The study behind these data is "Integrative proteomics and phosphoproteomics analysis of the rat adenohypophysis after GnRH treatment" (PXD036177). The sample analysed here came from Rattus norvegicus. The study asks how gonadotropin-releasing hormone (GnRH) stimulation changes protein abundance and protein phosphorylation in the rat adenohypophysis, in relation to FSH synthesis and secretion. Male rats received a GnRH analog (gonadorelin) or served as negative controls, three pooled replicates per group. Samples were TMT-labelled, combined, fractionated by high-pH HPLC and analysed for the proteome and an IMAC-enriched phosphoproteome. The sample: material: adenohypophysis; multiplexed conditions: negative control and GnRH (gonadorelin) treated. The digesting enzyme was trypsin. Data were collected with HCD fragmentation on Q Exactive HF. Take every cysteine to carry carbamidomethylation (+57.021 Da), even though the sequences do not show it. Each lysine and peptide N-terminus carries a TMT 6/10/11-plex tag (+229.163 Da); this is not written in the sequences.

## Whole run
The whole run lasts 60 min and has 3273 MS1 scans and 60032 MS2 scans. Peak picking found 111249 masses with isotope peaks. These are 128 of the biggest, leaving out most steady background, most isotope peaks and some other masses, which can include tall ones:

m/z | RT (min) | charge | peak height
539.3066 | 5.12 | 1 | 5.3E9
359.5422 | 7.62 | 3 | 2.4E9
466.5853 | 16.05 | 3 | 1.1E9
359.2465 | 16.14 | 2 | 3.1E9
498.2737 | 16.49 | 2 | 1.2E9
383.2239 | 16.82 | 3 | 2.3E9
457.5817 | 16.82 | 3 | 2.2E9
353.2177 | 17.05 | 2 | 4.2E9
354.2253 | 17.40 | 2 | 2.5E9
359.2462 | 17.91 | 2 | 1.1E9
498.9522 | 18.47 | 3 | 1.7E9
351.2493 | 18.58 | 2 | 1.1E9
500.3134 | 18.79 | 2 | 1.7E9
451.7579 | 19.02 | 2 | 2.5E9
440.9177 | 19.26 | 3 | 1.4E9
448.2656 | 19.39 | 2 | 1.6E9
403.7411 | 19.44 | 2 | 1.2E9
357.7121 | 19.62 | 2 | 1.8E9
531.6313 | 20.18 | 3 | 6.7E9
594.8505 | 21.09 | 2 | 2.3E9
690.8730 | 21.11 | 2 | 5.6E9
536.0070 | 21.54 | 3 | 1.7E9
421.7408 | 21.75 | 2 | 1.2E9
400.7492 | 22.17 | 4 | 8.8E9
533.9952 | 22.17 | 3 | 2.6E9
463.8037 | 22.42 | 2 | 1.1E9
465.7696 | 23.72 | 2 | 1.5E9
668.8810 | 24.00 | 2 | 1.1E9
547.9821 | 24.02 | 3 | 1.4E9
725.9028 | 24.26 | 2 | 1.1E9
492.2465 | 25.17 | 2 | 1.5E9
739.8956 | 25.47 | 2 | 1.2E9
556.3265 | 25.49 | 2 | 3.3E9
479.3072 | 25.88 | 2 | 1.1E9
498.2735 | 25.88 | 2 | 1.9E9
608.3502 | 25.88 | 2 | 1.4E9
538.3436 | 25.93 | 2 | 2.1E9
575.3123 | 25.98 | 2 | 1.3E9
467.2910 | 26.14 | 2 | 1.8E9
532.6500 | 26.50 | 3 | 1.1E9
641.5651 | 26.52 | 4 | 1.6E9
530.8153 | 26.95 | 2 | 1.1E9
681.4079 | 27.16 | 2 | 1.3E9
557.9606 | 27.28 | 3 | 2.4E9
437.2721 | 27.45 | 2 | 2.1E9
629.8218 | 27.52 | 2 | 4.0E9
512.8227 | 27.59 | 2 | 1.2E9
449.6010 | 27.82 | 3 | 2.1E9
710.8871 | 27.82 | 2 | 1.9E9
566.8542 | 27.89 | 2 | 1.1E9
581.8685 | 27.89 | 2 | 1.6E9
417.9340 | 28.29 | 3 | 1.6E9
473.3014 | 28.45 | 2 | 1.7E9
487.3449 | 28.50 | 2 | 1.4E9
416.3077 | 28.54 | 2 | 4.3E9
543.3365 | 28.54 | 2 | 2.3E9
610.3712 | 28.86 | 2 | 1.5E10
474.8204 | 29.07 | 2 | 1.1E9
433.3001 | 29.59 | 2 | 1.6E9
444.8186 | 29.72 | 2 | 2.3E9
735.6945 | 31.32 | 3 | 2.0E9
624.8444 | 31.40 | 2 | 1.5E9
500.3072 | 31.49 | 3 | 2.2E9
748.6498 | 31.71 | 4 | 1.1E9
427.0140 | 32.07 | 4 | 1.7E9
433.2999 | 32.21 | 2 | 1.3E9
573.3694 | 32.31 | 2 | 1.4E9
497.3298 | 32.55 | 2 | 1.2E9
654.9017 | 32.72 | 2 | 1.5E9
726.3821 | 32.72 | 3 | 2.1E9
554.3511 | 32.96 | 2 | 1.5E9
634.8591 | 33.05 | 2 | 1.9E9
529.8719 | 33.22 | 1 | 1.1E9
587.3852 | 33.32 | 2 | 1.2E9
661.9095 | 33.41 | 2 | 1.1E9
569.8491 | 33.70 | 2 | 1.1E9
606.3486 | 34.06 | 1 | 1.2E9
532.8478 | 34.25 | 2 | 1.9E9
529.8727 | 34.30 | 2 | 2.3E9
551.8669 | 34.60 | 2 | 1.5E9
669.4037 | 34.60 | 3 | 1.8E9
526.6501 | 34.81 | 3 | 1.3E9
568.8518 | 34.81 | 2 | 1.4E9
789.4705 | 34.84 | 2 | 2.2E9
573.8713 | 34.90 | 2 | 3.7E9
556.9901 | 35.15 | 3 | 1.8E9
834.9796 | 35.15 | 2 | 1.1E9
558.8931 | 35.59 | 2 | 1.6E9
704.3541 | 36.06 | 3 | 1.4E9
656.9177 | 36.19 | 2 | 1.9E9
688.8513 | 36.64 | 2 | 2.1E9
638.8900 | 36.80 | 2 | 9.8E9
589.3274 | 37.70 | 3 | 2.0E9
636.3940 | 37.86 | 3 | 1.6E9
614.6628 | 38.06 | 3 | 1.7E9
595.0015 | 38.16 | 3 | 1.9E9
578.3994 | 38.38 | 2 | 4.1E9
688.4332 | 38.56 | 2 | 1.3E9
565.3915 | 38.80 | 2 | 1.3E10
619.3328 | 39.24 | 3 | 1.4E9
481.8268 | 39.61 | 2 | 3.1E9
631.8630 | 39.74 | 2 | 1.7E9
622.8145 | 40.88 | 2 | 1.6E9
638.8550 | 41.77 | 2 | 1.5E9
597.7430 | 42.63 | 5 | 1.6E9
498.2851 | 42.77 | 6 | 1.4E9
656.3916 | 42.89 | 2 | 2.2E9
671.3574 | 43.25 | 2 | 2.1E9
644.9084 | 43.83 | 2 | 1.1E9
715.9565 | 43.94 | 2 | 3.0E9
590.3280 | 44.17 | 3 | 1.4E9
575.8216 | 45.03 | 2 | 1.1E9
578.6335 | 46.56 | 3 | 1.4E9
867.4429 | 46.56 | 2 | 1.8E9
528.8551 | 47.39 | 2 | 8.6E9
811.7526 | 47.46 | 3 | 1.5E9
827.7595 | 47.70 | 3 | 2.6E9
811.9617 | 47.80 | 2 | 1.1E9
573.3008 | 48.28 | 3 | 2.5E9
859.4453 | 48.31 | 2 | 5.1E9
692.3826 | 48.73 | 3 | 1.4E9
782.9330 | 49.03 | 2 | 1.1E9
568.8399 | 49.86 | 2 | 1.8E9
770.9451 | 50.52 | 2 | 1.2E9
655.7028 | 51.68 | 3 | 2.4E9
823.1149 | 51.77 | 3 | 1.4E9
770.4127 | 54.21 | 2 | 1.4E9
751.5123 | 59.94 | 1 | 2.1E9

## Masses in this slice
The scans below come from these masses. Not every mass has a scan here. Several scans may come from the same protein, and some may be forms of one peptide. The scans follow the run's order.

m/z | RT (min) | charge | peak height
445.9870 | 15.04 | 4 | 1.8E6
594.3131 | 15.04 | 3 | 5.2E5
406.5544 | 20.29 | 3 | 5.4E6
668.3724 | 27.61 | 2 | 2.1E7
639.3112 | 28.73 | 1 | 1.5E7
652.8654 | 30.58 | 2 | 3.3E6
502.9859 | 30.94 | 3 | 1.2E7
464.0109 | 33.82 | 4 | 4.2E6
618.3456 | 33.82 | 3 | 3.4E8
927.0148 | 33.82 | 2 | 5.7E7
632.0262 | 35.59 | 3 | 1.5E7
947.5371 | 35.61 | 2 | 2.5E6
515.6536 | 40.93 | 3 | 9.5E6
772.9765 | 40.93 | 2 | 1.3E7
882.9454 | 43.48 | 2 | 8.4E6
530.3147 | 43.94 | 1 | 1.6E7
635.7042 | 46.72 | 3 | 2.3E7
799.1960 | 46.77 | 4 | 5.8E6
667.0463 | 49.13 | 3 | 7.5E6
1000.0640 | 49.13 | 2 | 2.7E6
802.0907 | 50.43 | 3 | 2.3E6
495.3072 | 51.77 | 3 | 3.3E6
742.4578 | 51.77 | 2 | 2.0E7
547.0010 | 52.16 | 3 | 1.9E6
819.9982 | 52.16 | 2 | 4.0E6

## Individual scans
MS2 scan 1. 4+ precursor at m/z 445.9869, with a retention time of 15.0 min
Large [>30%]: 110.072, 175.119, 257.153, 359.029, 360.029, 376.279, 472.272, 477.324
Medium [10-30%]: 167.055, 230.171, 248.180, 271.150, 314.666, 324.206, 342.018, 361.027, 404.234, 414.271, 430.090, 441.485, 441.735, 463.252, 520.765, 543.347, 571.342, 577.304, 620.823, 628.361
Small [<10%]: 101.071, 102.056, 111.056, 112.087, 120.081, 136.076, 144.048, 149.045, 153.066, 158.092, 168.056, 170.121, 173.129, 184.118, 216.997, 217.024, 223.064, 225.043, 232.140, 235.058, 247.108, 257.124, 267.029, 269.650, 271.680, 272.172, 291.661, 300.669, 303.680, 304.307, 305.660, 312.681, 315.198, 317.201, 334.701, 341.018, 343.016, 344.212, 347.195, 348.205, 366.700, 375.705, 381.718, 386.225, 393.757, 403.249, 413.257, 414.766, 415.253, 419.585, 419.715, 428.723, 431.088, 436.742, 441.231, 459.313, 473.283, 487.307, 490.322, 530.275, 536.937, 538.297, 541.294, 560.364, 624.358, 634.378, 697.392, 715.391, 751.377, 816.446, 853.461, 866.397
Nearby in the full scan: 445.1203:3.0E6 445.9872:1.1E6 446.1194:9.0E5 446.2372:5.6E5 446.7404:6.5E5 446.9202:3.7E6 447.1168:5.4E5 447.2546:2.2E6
ID: SSHSLDYDKDR
Est. probability: 99%
Ions assigned:
- imm(H), 110.072
- imm(R-NH3), 112.087
- imm(Y), 136.076
- y1-NH3, 158.092
- y1, 175.119
- cleaved tag, 230.171
- b3(2+), 271.150
- b4-H2O(2+), 305.660
- b4(2+), 314.666
- y3-H2O(2+), 315.198
- b1, 317.201
- y3(2+), 324.206
- y4(2+), 381.718
- b2-H2O, 386.225
- b2, 404.234
- b6-H2O(2+), 419.715
- b6(2+), 428.723
- precursor-H2O(4+), 441.485
- precursor-H2O(4+) isotope, 441.735
- y5(2+), 463.252
- y6(2+), 520.765
- b3, 541.294
- y7(2+), 577.304
- y8(2+), 620.823
- internal-DYDK, 751.377

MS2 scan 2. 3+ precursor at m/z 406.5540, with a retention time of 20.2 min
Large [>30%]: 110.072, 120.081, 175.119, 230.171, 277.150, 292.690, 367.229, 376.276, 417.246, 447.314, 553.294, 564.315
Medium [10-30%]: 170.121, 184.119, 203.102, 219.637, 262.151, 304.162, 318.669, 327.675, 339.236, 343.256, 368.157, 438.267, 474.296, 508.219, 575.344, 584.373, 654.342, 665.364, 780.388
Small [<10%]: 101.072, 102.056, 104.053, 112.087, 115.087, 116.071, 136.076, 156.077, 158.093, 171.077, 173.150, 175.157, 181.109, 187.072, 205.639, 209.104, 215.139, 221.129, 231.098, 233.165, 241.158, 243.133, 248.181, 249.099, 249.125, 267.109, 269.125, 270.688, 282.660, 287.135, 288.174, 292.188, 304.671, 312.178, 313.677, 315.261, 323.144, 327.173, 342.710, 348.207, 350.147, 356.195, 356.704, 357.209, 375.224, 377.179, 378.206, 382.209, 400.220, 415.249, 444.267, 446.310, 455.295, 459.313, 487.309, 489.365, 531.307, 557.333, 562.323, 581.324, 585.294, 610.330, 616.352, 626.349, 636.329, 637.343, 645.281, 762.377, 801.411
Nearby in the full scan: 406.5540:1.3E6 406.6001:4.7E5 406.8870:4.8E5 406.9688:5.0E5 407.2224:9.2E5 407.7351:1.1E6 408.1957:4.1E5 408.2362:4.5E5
ID: HADTFLER
Est. probability: 99%
Ions assigned:
- imm(E), 102.056
- imm(H), 110.072
- imm(R-NH3), 112.087
- imm(F), 120.081
- y1-NH3, 158.093
- y1, 175.119
- b1(2+), 184.119
- internal-AD, 187.072
- internal-LE-CO, 215.139
- b2(2+), 219.637
- internal-TF-CO, 221.129
- cleaved tag, 230.171
- internal-LE, 243.133
- internal-TF, 249.125
- b3(2+), 277.150
- y4(2+), 282.660
- y2-NH3, 287.135
- y2, 304.162
- b4-H2O(2+), 318.669
- b4(2+), 327.675
- a1, 339.236
- b1, 367.229
- y3-NH3, 400.220
- y3, 417.246
- b2, 438.267
- b3, 553.294
- y4, 564.315
- a4, 626.349
- b4-H2O, 636.329
- b4, 654.342
- y5, 665.364
- y6-H2O, 762.377
- y6, 780.388
- b5, 801.411

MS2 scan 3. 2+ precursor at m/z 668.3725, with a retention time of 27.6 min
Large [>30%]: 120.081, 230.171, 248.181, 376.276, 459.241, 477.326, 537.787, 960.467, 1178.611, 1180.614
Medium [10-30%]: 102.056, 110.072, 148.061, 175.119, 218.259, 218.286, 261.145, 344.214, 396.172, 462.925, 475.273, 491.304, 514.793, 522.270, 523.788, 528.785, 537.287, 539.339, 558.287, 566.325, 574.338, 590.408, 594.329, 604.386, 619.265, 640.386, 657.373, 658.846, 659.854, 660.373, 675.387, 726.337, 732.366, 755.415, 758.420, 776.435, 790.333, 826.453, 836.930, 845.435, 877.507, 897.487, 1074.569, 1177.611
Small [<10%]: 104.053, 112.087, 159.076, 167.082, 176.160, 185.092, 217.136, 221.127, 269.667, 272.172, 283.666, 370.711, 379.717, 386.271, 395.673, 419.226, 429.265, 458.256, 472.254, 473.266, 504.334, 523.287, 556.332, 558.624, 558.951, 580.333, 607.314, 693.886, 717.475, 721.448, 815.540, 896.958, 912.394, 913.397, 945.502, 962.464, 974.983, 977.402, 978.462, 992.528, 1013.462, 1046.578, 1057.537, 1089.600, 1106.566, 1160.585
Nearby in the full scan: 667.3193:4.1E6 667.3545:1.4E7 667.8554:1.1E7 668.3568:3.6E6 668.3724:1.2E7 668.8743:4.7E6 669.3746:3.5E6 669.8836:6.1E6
ID: NDCIIDK
Est. probability: 99%
Ions assigned:
- cleaved tag, 230.171
- b1, 344.214
- y1, 376.276
- b2, 459.241
- y2, 491.304
- y3, 604.386
- b3, 619.265
- precursor-NH3(2+), 659.854
- y4, 717.475
- b5, 845.435
- y5, 877.507
- b6, 960.467
- y6, 992.528

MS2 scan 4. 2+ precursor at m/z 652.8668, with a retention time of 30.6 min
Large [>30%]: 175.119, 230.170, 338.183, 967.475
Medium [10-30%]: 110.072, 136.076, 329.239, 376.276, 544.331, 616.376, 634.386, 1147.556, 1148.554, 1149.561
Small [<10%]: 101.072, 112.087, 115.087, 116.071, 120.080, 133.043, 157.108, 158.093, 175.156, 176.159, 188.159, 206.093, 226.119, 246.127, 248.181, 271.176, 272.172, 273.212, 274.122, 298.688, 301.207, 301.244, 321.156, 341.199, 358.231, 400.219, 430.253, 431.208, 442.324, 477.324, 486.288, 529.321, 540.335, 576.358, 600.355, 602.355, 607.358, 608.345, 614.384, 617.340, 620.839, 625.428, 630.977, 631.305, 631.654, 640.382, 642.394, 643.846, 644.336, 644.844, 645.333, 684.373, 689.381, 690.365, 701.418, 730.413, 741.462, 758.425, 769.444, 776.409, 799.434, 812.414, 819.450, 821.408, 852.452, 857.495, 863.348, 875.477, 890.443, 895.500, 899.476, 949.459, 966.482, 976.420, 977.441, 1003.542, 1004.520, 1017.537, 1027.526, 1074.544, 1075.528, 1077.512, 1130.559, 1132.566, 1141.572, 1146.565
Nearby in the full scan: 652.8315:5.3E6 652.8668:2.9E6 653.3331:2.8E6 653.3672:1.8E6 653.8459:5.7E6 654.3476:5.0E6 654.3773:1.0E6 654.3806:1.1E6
ID: AEVASAVCLR
Est. probability: 90%
Ions assigned:
- imm(R-NH3), 112.087
- imm(C(cam)), 133.043
- y1-H2O, 157.108
- y1-NH3, 158.093
- y1, 175.119
- cleaved tag, 230.170
- y2-NH3, 271.176
- a1, 273.212
- b1, 301.207
- b2, 430.253
- y3-NH3, 431.208
- b3, 529.321
- b4, 600.355
- b6, 758.425
- y7, 776.409
- b7, 857.495
- y8, 875.477
- y9, 1004.520
Probably co-isolated: VLCSYDYR/2 at m/z 652.83, with y2 338.183, b2 442.324, b3 602.355, b4 689.381, b5 852.452, b6 967.475, y7 976.420

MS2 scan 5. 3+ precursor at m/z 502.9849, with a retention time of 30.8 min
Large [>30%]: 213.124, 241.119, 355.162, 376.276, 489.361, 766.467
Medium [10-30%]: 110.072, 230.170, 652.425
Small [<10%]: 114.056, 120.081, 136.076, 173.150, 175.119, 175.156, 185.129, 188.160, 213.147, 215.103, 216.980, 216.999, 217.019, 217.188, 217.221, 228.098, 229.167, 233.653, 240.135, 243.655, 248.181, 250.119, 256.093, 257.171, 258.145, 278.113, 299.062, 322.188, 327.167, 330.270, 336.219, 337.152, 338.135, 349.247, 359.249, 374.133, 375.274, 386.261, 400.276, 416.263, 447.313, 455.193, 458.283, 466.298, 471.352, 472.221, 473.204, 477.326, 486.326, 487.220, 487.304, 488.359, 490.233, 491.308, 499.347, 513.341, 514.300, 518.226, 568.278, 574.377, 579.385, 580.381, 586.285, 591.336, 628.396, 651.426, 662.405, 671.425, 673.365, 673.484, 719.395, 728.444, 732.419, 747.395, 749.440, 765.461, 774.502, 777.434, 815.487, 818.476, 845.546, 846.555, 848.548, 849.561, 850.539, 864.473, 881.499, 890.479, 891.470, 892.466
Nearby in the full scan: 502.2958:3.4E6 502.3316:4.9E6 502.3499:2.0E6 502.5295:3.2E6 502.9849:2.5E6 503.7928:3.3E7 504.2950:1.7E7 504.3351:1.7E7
ID: VHLISGPPTK
Est. probability: 99%
Ions assigned:
- imm(H), 110.072
- cleaved tag, 230.170
- b2(2+), 233.653
- internal-ISG-H2O, 240.135
- internal-ISG, 258.145
- y4(2+), 336.219
- y1-NH3, 359.249
- y1, 376.276
- b7-H2O(2+), 458.283
- b2, 466.298
- y2, 477.326
- y3, 574.377
- b3, 579.385
- y4, 671.425
- y5, 728.444
- y6, 815.487

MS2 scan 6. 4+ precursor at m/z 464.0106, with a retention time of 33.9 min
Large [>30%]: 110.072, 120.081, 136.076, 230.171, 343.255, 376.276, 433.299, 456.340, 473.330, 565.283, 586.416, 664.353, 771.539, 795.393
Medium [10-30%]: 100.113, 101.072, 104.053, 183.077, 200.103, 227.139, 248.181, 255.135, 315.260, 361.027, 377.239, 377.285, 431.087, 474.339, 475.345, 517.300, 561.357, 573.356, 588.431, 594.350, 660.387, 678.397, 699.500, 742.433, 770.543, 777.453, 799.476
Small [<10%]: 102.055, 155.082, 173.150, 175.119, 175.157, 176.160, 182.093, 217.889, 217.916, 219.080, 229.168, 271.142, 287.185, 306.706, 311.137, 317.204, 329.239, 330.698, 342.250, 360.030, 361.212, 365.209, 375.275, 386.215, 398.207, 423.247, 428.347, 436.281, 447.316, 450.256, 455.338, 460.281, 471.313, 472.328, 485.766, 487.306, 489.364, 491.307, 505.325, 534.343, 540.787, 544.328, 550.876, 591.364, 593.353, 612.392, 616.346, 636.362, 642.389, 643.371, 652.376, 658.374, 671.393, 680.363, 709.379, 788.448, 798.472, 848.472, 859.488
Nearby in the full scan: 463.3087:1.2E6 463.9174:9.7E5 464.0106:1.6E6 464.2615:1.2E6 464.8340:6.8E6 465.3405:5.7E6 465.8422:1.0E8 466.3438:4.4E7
ID: GYDVIAQAQSGTGK
Est. probability: 99%
Ions assigned:
- imm(Q), 101.072
- imm(Y), 136.076
- cleaved tag, 230.171
- internal-AQA, 271.142
- y4-H2O(2+), 287.185
- y5-H2O(2+), 330.698
- y1, 376.276
- y2, 433.299
- b2, 450.256
- y3, 534.343
- b3, 565.283
- y4-H2O, 573.356
- y4, 591.364
- y11-NH3(2+), 636.362
- y5-H2O, 660.387
- b4, 664.353
- y5, 678.397
- y6-H2O, 788.448
- b6, 848.472
- y7-H2O, 859.488

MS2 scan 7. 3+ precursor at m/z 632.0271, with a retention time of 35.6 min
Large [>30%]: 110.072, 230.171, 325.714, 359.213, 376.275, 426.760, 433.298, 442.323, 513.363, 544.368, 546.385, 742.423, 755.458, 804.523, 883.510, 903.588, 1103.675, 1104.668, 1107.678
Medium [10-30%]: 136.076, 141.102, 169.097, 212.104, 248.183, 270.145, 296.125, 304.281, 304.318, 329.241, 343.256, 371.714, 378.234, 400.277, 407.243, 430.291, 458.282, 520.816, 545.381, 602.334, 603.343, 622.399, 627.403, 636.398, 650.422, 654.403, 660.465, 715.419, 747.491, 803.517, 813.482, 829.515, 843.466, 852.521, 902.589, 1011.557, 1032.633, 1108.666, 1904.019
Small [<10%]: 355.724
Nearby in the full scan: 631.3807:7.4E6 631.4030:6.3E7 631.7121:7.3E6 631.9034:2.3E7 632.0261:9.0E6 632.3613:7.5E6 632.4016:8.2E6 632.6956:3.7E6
ID: LVPDTQPATPAVSNVR
Est. probability: 90%
Ions assigned:
- cleaved tag, 230.171
- internal-PAT, 270.145
- b1, 343.256
- y7(2+), 371.714
- b2, 442.323
- b4-H2O, 636.398
- b4, 654.403
- y7, 742.423
- b5, 755.458
- y8, 843.466
- b6, 883.510
- y10, 1011.557
Probably co-isolated: EVGSIIGK/2 at m/z 630.90, with y1 376.275, y2 433.298, b2 458.282, y3 546.385, b4 602.334, b5 715.419, y6 803.517, y7 902.589

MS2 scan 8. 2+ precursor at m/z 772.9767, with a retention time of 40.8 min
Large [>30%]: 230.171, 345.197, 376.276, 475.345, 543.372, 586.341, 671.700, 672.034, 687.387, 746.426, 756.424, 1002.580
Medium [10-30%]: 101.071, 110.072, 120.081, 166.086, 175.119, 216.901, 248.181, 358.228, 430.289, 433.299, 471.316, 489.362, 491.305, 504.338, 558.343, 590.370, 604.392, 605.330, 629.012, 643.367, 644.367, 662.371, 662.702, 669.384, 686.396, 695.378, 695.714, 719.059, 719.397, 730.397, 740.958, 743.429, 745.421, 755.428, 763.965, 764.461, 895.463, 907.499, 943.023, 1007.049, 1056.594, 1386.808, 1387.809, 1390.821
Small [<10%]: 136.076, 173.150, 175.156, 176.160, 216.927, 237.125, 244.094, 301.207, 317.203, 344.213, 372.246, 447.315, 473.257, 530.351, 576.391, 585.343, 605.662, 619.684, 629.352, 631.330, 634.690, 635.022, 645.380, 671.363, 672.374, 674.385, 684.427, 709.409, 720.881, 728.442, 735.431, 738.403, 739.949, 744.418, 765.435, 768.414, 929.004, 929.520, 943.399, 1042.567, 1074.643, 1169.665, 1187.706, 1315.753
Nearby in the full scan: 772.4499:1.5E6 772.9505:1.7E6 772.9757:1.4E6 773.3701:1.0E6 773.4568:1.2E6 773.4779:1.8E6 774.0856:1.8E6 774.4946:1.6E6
ID: QLSGQLAELK
Est. probability: 99%
Ions assigned:
- imm(Q), 101.071
- cleaved tag, 230.171
- b1, 358.228
- y1, 376.276
- b2, 471.316
- y2, 489.362
- a3, 530.351
- b3, 558.343
- b5, 743.429
- precursor-H2O(2+), 763.965
- precursor-NH3(2+), 764.461
- b8, 1056.594
- y8, 1074.643
- b9, 1169.665
- y9, 1187.706

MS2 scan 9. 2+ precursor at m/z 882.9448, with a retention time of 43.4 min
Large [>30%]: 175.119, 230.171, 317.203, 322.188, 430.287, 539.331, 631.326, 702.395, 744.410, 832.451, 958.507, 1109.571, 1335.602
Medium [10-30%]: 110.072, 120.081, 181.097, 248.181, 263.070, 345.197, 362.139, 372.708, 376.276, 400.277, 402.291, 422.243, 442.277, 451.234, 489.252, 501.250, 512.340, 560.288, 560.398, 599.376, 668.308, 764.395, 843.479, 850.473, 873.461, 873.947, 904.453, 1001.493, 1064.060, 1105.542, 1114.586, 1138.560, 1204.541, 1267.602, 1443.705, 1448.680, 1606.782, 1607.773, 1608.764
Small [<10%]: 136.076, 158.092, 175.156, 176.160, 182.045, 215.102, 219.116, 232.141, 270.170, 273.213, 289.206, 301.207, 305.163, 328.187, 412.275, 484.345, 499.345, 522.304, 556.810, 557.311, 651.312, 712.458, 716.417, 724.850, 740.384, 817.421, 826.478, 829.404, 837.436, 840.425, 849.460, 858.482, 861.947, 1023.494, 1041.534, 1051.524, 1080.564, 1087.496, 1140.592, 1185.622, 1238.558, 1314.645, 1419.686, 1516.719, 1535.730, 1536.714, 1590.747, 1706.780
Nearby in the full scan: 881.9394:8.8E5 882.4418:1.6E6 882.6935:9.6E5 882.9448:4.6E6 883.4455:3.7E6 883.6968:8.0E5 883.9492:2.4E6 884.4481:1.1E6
ID: SLPGCQEIAEEFR
Est. probability: 99%
Ions assigned:
- imm(F), 120.081
- y1-NH3, 158.092
- y1, 175.119
- cleaved tag, 230.171
- a1, 289.206
- y2-NH3, 305.163
- b1, 317.203
- y2, 322.188
- a2, 402.291
- b2-H2O, 412.275
- b2, 430.287
- y3, 451.234
- a3, 499.345
- y5, 651.312
- y11(2+), 668.308
- y12(2+), 724.850
- y6, 764.395
- precursor-H2O(2+), 873.947
- b7, 1001.493
- b8, 1114.586
- b9, 1185.622
- y10, 1238.558
- b10, 1314.645
- y11, 1335.602
- b11, 1443.705
- y12, 1448.680

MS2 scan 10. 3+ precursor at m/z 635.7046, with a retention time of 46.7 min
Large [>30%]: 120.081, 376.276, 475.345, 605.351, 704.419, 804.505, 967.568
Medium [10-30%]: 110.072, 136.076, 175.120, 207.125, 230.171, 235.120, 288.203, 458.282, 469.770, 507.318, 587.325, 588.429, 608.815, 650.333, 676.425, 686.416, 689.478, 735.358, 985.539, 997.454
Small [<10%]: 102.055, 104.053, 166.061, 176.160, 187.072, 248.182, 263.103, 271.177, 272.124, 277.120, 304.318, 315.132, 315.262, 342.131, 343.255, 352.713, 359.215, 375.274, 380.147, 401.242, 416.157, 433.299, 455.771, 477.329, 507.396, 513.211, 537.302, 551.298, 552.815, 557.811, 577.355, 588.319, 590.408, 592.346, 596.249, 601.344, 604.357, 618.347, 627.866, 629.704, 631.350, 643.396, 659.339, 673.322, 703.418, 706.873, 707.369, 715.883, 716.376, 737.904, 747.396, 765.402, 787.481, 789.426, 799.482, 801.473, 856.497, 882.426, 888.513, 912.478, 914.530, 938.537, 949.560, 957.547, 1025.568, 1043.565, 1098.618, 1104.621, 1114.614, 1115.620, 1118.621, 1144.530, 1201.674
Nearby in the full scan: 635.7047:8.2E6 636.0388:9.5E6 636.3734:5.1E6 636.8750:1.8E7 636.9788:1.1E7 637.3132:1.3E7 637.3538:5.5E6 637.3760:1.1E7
ID: IDFVPHYDTLVK
Est. probability: 99%
Ions assigned:
- imm(H), 110.072
- imm(F), 120.081
- imm(Y), 136.076
- internal-PH-CO, 207.125
- cleaved tag, 230.171
- internal-PH, 235.120
- internal-DF, 263.103
- a1, 315.262
- b1, 343.255
- y1, 376.276
- internal-YDT, 380.147
- internal-HYD, 416.157
- b2, 458.282
- b6(2+), 469.770
- y2, 475.345
- internal-PHYD, 513.211
- b7(2+), 551.298
- y7(2+), 552.815
- a3, 577.355
- y3, 588.429
- y8(2+), 601.344
- b3, 605.351
- b8(2+), 608.815
- precursor-H2O(3+), 629.704
- b9-H2O(2+), 650.333
- b9(2+), 659.339
- a4, 676.425
- y4, 689.478
- b4, 704.419
- b10-H2O(2+), 706.873
- b10-H2O(2+) isotope, 707.369
- b10(2+), 715.883
- y5-NH3, 787.481
- b5, 801.473
- y5, 804.505
- b6, 938.537
- y6-H2O, 949.560
- y6, 967.568
- y7, 1104.621
- y8, 1201.674

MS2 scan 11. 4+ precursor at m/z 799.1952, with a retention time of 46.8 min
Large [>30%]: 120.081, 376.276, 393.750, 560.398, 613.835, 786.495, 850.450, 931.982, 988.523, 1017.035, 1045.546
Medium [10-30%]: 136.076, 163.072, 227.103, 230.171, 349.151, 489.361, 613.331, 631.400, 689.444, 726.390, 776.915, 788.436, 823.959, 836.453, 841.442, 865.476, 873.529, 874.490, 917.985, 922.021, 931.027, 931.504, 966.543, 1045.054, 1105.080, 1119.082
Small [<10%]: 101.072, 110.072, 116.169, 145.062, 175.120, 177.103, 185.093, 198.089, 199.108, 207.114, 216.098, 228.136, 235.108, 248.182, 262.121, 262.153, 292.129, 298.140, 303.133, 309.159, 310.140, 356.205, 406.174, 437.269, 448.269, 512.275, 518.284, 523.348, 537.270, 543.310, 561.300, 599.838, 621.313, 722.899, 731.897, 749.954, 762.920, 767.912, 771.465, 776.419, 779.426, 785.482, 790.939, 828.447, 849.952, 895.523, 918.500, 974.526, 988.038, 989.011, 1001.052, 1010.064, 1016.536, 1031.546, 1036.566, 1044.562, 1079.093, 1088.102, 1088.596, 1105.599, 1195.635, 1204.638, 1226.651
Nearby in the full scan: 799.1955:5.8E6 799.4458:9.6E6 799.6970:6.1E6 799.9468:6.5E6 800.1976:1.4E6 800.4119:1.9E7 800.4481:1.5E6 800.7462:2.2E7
ID: NAQAPLALTESHLATLASSSQSPEAIK
Est. probability: 99%
Ions assigned:
- imm(Q), 101.072
- imm(H), 110.072
- cleaved tag, 230.171
- internal-PEA, 298.140
- internal-SSQ, 303.133
- y1, 376.276
- y5(2+), 393.750
- y6(2+), 437.269
- y2, 489.361
- b3, 543.310
- y3, 560.398
- y4, 689.444
- b12-H2O(2+), 722.899
- b12(2+), 731.897
- y5, 786.495
- b13(2+), 788.436
- b14(2+), 823.959
- b15-H2O(2+), 865.476
- y6, 873.529
- b15(2+), 874.490
- b7, 895.523
- b16-H2O(2+), 922.021
- b16(2+), 931.027
- b17(2+), 966.543
- b18-H2O(2+), 1001.052
- b18(2+), 1010.064
- b19-H2O(2+), 1044.562
- b19-NH3(2+), 1045.054
- b22-H2O(2+), 1195.635
- b22(2+), 1204.638

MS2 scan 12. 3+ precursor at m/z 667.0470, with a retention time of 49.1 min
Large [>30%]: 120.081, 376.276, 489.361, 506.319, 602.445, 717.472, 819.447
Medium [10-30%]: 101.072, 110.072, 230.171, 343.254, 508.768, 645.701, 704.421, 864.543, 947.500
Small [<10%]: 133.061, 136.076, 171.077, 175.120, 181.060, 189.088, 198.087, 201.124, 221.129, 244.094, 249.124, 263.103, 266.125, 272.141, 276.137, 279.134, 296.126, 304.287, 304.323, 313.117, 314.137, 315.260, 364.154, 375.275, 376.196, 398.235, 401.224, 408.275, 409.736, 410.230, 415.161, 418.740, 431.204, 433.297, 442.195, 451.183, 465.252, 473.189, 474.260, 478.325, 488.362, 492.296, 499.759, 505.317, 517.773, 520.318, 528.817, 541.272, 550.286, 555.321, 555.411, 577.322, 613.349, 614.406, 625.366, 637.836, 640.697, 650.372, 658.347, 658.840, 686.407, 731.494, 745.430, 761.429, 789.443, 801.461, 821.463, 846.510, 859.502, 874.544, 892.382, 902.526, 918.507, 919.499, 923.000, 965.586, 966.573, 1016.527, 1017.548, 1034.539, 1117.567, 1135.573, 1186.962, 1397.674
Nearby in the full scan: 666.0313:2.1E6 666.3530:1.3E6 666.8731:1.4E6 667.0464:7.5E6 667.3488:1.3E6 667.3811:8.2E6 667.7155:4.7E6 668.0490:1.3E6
ID: LYPTDQSTFDLLK
Est. probability: 99%
Ions assigned:
- imm(Q), 101.072
- imm(F), 120.081
- imm(Y), 136.076
- internal-ST-H2O, 171.077
- internal-ST, 189.088
- internal-TF-CO, 221.129
- cleaved tag, 230.171
- internal-DQ, 244.094
- internal-TF, 249.124
- internal-FD, 263.103
- internal-PTD-H2O, 296.126
- internal-PTD, 314.137
- a1, 315.260
- b1, 343.254
- internal-TFD, 364.154
- y1, 376.276
- internal-PTDQ, 442.195
- internal-STFD, 451.183
- a2, 478.325
- y2, 489.361
- b2, 506.319
- y3, 602.445
- b4-H2O, 686.407
- b4, 704.421
- y4, 717.472
- b5, 819.447
- y5, 864.543
- b6, 947.500
- y6, 965.586
- b7-H2O, 1016.527
- b7, 1034.539
- b8-H2O, 1117.567
- b8, 1135.573
- b10, 1397.674

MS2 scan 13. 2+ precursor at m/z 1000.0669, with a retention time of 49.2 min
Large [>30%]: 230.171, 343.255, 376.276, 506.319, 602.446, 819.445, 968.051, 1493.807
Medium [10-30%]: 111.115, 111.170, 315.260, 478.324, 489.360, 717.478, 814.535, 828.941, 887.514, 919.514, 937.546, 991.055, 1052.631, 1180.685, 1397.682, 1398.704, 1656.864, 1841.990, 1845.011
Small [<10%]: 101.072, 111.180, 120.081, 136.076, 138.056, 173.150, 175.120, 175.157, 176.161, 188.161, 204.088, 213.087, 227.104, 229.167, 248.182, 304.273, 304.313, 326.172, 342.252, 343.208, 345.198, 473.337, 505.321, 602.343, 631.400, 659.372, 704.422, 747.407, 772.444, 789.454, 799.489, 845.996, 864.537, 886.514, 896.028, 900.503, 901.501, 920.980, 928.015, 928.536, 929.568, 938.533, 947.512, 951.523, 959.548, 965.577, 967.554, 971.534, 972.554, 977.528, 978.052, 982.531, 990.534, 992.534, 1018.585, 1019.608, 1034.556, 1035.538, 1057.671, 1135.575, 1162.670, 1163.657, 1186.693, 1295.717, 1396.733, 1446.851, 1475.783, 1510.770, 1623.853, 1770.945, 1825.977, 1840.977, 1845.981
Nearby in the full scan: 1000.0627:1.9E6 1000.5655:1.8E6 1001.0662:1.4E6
Same neutral mass as scan 12, in a different charge state and at about the same time. The peaks in common include scan 12's b8, b10, y1, y2, y3, y4, y5 and y6.
ID: LYPTDQSTFDLLK
Est. probability: 99%
Ions assigned:
- imm(Q), 101.072
- imm(F), 120.081
- imm(Y), 136.076
- cleaved tag, 230.171
- a1, 315.260
- b1, 343.255
- y1, 376.276
- a2, 478.324
- y2, 489.360
- b2, 506.319
- y3, 602.446
- b4, 704.422
- y4, 717.478
- y11(2+), 747.407
- b5, 819.445
- y12(2+), 828.941
- y5, 864.537
- a6, 919.514
- b6, 947.512
- y6, 965.577
- precursor-H2O(2+), 991.055
- b7, 1034.556
- y7, 1052.631
- b8, 1135.575
- y8-H2O, 1162.670
- y8-NH3, 1163.657
- y8, 1180.685
- y9, 1295.717
- y10, 1396.733
- b10, 1397.682
- y11-H2O, 1475.783
- y11, 1493.807
- b11, 1510.770
- b12, 1623.853
- y12, 1656.864

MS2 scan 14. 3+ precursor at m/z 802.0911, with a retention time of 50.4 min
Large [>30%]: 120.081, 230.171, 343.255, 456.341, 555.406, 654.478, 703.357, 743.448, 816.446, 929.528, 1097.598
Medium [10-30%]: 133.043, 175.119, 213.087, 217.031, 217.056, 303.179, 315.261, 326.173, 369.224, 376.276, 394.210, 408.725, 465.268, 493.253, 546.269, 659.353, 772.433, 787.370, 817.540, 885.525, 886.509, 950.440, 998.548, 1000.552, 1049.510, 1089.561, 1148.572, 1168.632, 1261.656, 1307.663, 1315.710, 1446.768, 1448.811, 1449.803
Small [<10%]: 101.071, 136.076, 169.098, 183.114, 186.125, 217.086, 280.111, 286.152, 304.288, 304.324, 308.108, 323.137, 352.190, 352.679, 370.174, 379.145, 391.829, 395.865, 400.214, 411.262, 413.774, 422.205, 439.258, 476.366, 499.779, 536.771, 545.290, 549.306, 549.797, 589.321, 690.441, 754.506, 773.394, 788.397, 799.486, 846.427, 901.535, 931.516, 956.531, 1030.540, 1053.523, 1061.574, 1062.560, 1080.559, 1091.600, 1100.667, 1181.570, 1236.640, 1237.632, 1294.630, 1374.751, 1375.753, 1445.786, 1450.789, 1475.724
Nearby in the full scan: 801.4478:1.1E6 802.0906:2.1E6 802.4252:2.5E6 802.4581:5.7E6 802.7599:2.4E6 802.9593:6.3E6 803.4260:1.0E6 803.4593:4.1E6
ID: QSSGNLLCFAPDLIINEQR
Est. probability: 99%
Ions assigned:
- imm(Q), 101.071
- imm(F), 120.081
- imm(C(cam)), 133.043
- y1, 175.119
- cleaved tag, 230.171
- y2-NH3, 286.152
- y2, 303.179
- internal-PDL, 326.173
- internal-CFA, 379.145
- internal-PDLI, 439.258
- y4, 546.269
- y9(2+), 549.306
- b4, 589.321
- y5, 659.353
- b5, 703.357
- y6, 772.433
- b6, 816.446
- y7, 885.525
- a7, 901.535
- b7, 929.528
- y8, 1000.552
- a8, 1061.574
- y9-NH3, 1080.559
- b8, 1089.561
- y9, 1097.598
- y10, 1168.632
- b9, 1236.640
- b10, 1307.663
- y11, 1315.710
- y12, 1475.724

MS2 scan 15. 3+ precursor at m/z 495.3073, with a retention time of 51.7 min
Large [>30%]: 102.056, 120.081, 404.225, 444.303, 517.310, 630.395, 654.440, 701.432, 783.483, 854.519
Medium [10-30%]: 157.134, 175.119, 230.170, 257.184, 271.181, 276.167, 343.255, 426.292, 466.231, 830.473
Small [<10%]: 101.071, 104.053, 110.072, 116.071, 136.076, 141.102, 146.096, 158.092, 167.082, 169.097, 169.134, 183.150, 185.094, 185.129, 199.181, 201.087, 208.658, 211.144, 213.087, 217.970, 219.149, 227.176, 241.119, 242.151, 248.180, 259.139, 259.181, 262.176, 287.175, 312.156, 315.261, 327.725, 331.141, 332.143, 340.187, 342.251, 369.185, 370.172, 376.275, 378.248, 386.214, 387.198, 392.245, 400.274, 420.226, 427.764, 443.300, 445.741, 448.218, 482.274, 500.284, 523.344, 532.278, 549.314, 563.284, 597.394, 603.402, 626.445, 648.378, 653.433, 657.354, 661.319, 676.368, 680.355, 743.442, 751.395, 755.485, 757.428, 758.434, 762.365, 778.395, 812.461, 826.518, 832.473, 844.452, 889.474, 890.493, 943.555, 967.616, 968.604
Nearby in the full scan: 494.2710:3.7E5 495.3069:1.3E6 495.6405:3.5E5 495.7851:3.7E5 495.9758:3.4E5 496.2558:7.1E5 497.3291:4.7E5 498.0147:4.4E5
ID: LTPLEALLQTR
Est. probability: 99%
Ions assigned:
- imm(Q), 101.071
- imm(E), 102.056
- internal-AL-CO, 157.134
- y1-NH3, 158.092
- y1, 175.119
- internal-PL-CO, 183.150
- internal-AL, 185.129
- internal-LL-CO, 199.181
- internal-EA, 201.087
- internal-PL, 211.144
- internal-LL, 227.176
- cleaved tag, 230.170
- internal-LQ, 242.151
- y2-NH3, 259.139
- y2, 276.167
- a1, 315.261
- internal-PLE, 340.187
- b1, 343.255
- y3-H2O, 386.214
- y3-NH3, 387.198
- y3, 404.225
- b2-H2O, 426.292
- b2, 444.303
- y4-NH3, 500.284
- y4, 517.310
- b3-H2O, 523.344
- a4, 626.445
- y5, 630.395
- b4, 654.440
- y6, 701.432
- a5, 755.485
- b5, 783.483
- y7-H2O, 812.461
- y7, 830.473
- b6, 854.519
- y8, 943.555

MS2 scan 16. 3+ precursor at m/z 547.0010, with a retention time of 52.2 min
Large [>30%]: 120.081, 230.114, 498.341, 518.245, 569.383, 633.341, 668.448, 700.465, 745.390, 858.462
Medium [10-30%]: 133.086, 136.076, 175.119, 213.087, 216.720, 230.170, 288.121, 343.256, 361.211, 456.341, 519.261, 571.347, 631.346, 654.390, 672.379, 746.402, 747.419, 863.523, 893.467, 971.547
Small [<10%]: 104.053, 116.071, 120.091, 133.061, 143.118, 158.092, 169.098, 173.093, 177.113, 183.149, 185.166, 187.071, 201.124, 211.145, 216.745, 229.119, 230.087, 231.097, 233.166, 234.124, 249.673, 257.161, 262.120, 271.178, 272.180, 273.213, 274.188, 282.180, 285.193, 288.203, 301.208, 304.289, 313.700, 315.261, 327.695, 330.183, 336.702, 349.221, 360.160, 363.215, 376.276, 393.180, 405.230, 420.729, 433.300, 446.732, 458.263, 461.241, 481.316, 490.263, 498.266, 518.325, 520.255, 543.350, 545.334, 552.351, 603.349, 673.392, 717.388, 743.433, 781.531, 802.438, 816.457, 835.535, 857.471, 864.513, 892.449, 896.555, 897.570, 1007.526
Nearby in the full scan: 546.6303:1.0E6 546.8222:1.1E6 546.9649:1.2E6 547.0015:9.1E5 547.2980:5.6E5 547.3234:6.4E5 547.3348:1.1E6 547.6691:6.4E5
ID: MPITADLVAPILR
Est. probability: 99%
Ions assigned:
- imm(M), 104.053
- y1-NH3, 158.092
- y1, 175.119
- cleaved tag, 230.170
- y4(2+), 249.673
- y2-NH3, 271.178
- internal-API, 282.180
- y5(2+), 285.193
- internal-TAD, 288.121
- y2, 288.203
- b1, 361.211
- b2, 458.263
- y4-NH3, 481.316
- y4, 498.341
- a3, 543.350
- y5-NH3, 552.351
- y5, 569.383
- b3, 571.347
- b4-H2O, 654.390
- y6, 668.448
- b5, 743.433
- y7, 781.531
- b6, 858.462
- y8, 896.555
- b7, 971.547
Probably co-isolated: ACGLNFIDLMVR/3 at m/z 546.63, with y2 274.188, y3 405.230, b2 461.241, b4 631.346, y5 633.341, b5 745.390

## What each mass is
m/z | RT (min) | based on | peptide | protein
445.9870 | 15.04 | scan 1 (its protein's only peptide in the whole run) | SSHSLDYDKDR | Tasor (rests on one peptide)
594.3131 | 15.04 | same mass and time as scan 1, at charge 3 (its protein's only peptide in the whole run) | SSHSLDYDKDR | Tasor (rests on one peptide)
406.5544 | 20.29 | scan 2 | HADTFLER | Itpr2
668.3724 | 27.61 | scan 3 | NDCIIDK | Nr3c1 (or a close relative)
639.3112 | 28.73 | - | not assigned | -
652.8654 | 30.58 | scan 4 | AEVASAVCLR | Birc6
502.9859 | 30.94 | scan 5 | VHLISGPPTK | Smchd1
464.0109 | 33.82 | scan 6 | GYDVIAQAQSGTGK | Eif4a2
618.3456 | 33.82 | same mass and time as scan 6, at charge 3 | GYDVIAQAQSGTGK | Eif4a2
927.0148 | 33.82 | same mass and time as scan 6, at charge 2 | GYDVIAQAQSGTGK | Eif4a2
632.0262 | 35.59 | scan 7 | LVPDTQPATPAVSNVR | Smchd1
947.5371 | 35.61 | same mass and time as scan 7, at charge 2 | LVPDTQPATPAVSNVR | Smchd1
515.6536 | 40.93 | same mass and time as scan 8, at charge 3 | QLSGQLAELK | Itpr2
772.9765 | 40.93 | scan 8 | QLSGQLAELK | Itpr2
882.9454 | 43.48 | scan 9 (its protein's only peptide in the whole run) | SLPGCQEIAEEFR | Phc2 (rests on one peptide)
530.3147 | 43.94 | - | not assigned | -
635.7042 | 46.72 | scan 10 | IDFVPHYDTLVK | Smchd1
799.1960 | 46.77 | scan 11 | NAQAPLALTESHLATLASSSQSPEAIK | Birc6
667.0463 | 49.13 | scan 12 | LYPTDQSTFDLLK | Nr3c1
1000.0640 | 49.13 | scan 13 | LYPTDQSTFDLLK | Nr3c1
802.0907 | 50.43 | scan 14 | QSSGNLLCFAPDLIINEQR | Nr3c1
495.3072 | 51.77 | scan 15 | LTPLEALLQTR | Birc6
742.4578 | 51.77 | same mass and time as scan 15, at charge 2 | LTPLEALLQTR | Birc6
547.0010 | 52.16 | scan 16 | MPITADLVAPILR | Birc6
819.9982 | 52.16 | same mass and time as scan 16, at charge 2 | MPITADLVAPILR | Birc6

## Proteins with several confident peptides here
- Scans 2 and 8: 2 peptides of Inositol 1,4,5-trisphosphate-gated calcium channel ITPR2 (Itpr2, P29995). These scans cover residues 1470-1477 and 2662-2671 of its 2701 residues.
- Scans 3, 12, 13 and 14: 3 peptides of Glucocorticoid receptor (Nr3c1, P06536). These scans cover residues 204-216, 480-486 and 633-651 of its 795 residues. 1 of the peptides could also come from a close relative.
- Scans 4, 11, 15 and 16: 4 peptides of Dual E2 ubiquitin-conjugating enzyme/E3 ubiquitin-protein ligase BIRC6 (Birc6, A0A0G2JZ53). These scans cover residues 1559-1569, 3362-3371, 3688-3714 and 3766-3778 of its 4949 residues.
- Scans 5, 7 and 10: 3 peptides of Structural maintenance of chromosomes flexible hinge domain containing 1 (Smchd1, A0A8I6GAU4). These scans cover residues 201-212, 1333-1342 and 1577-1592 of its 2092 residues.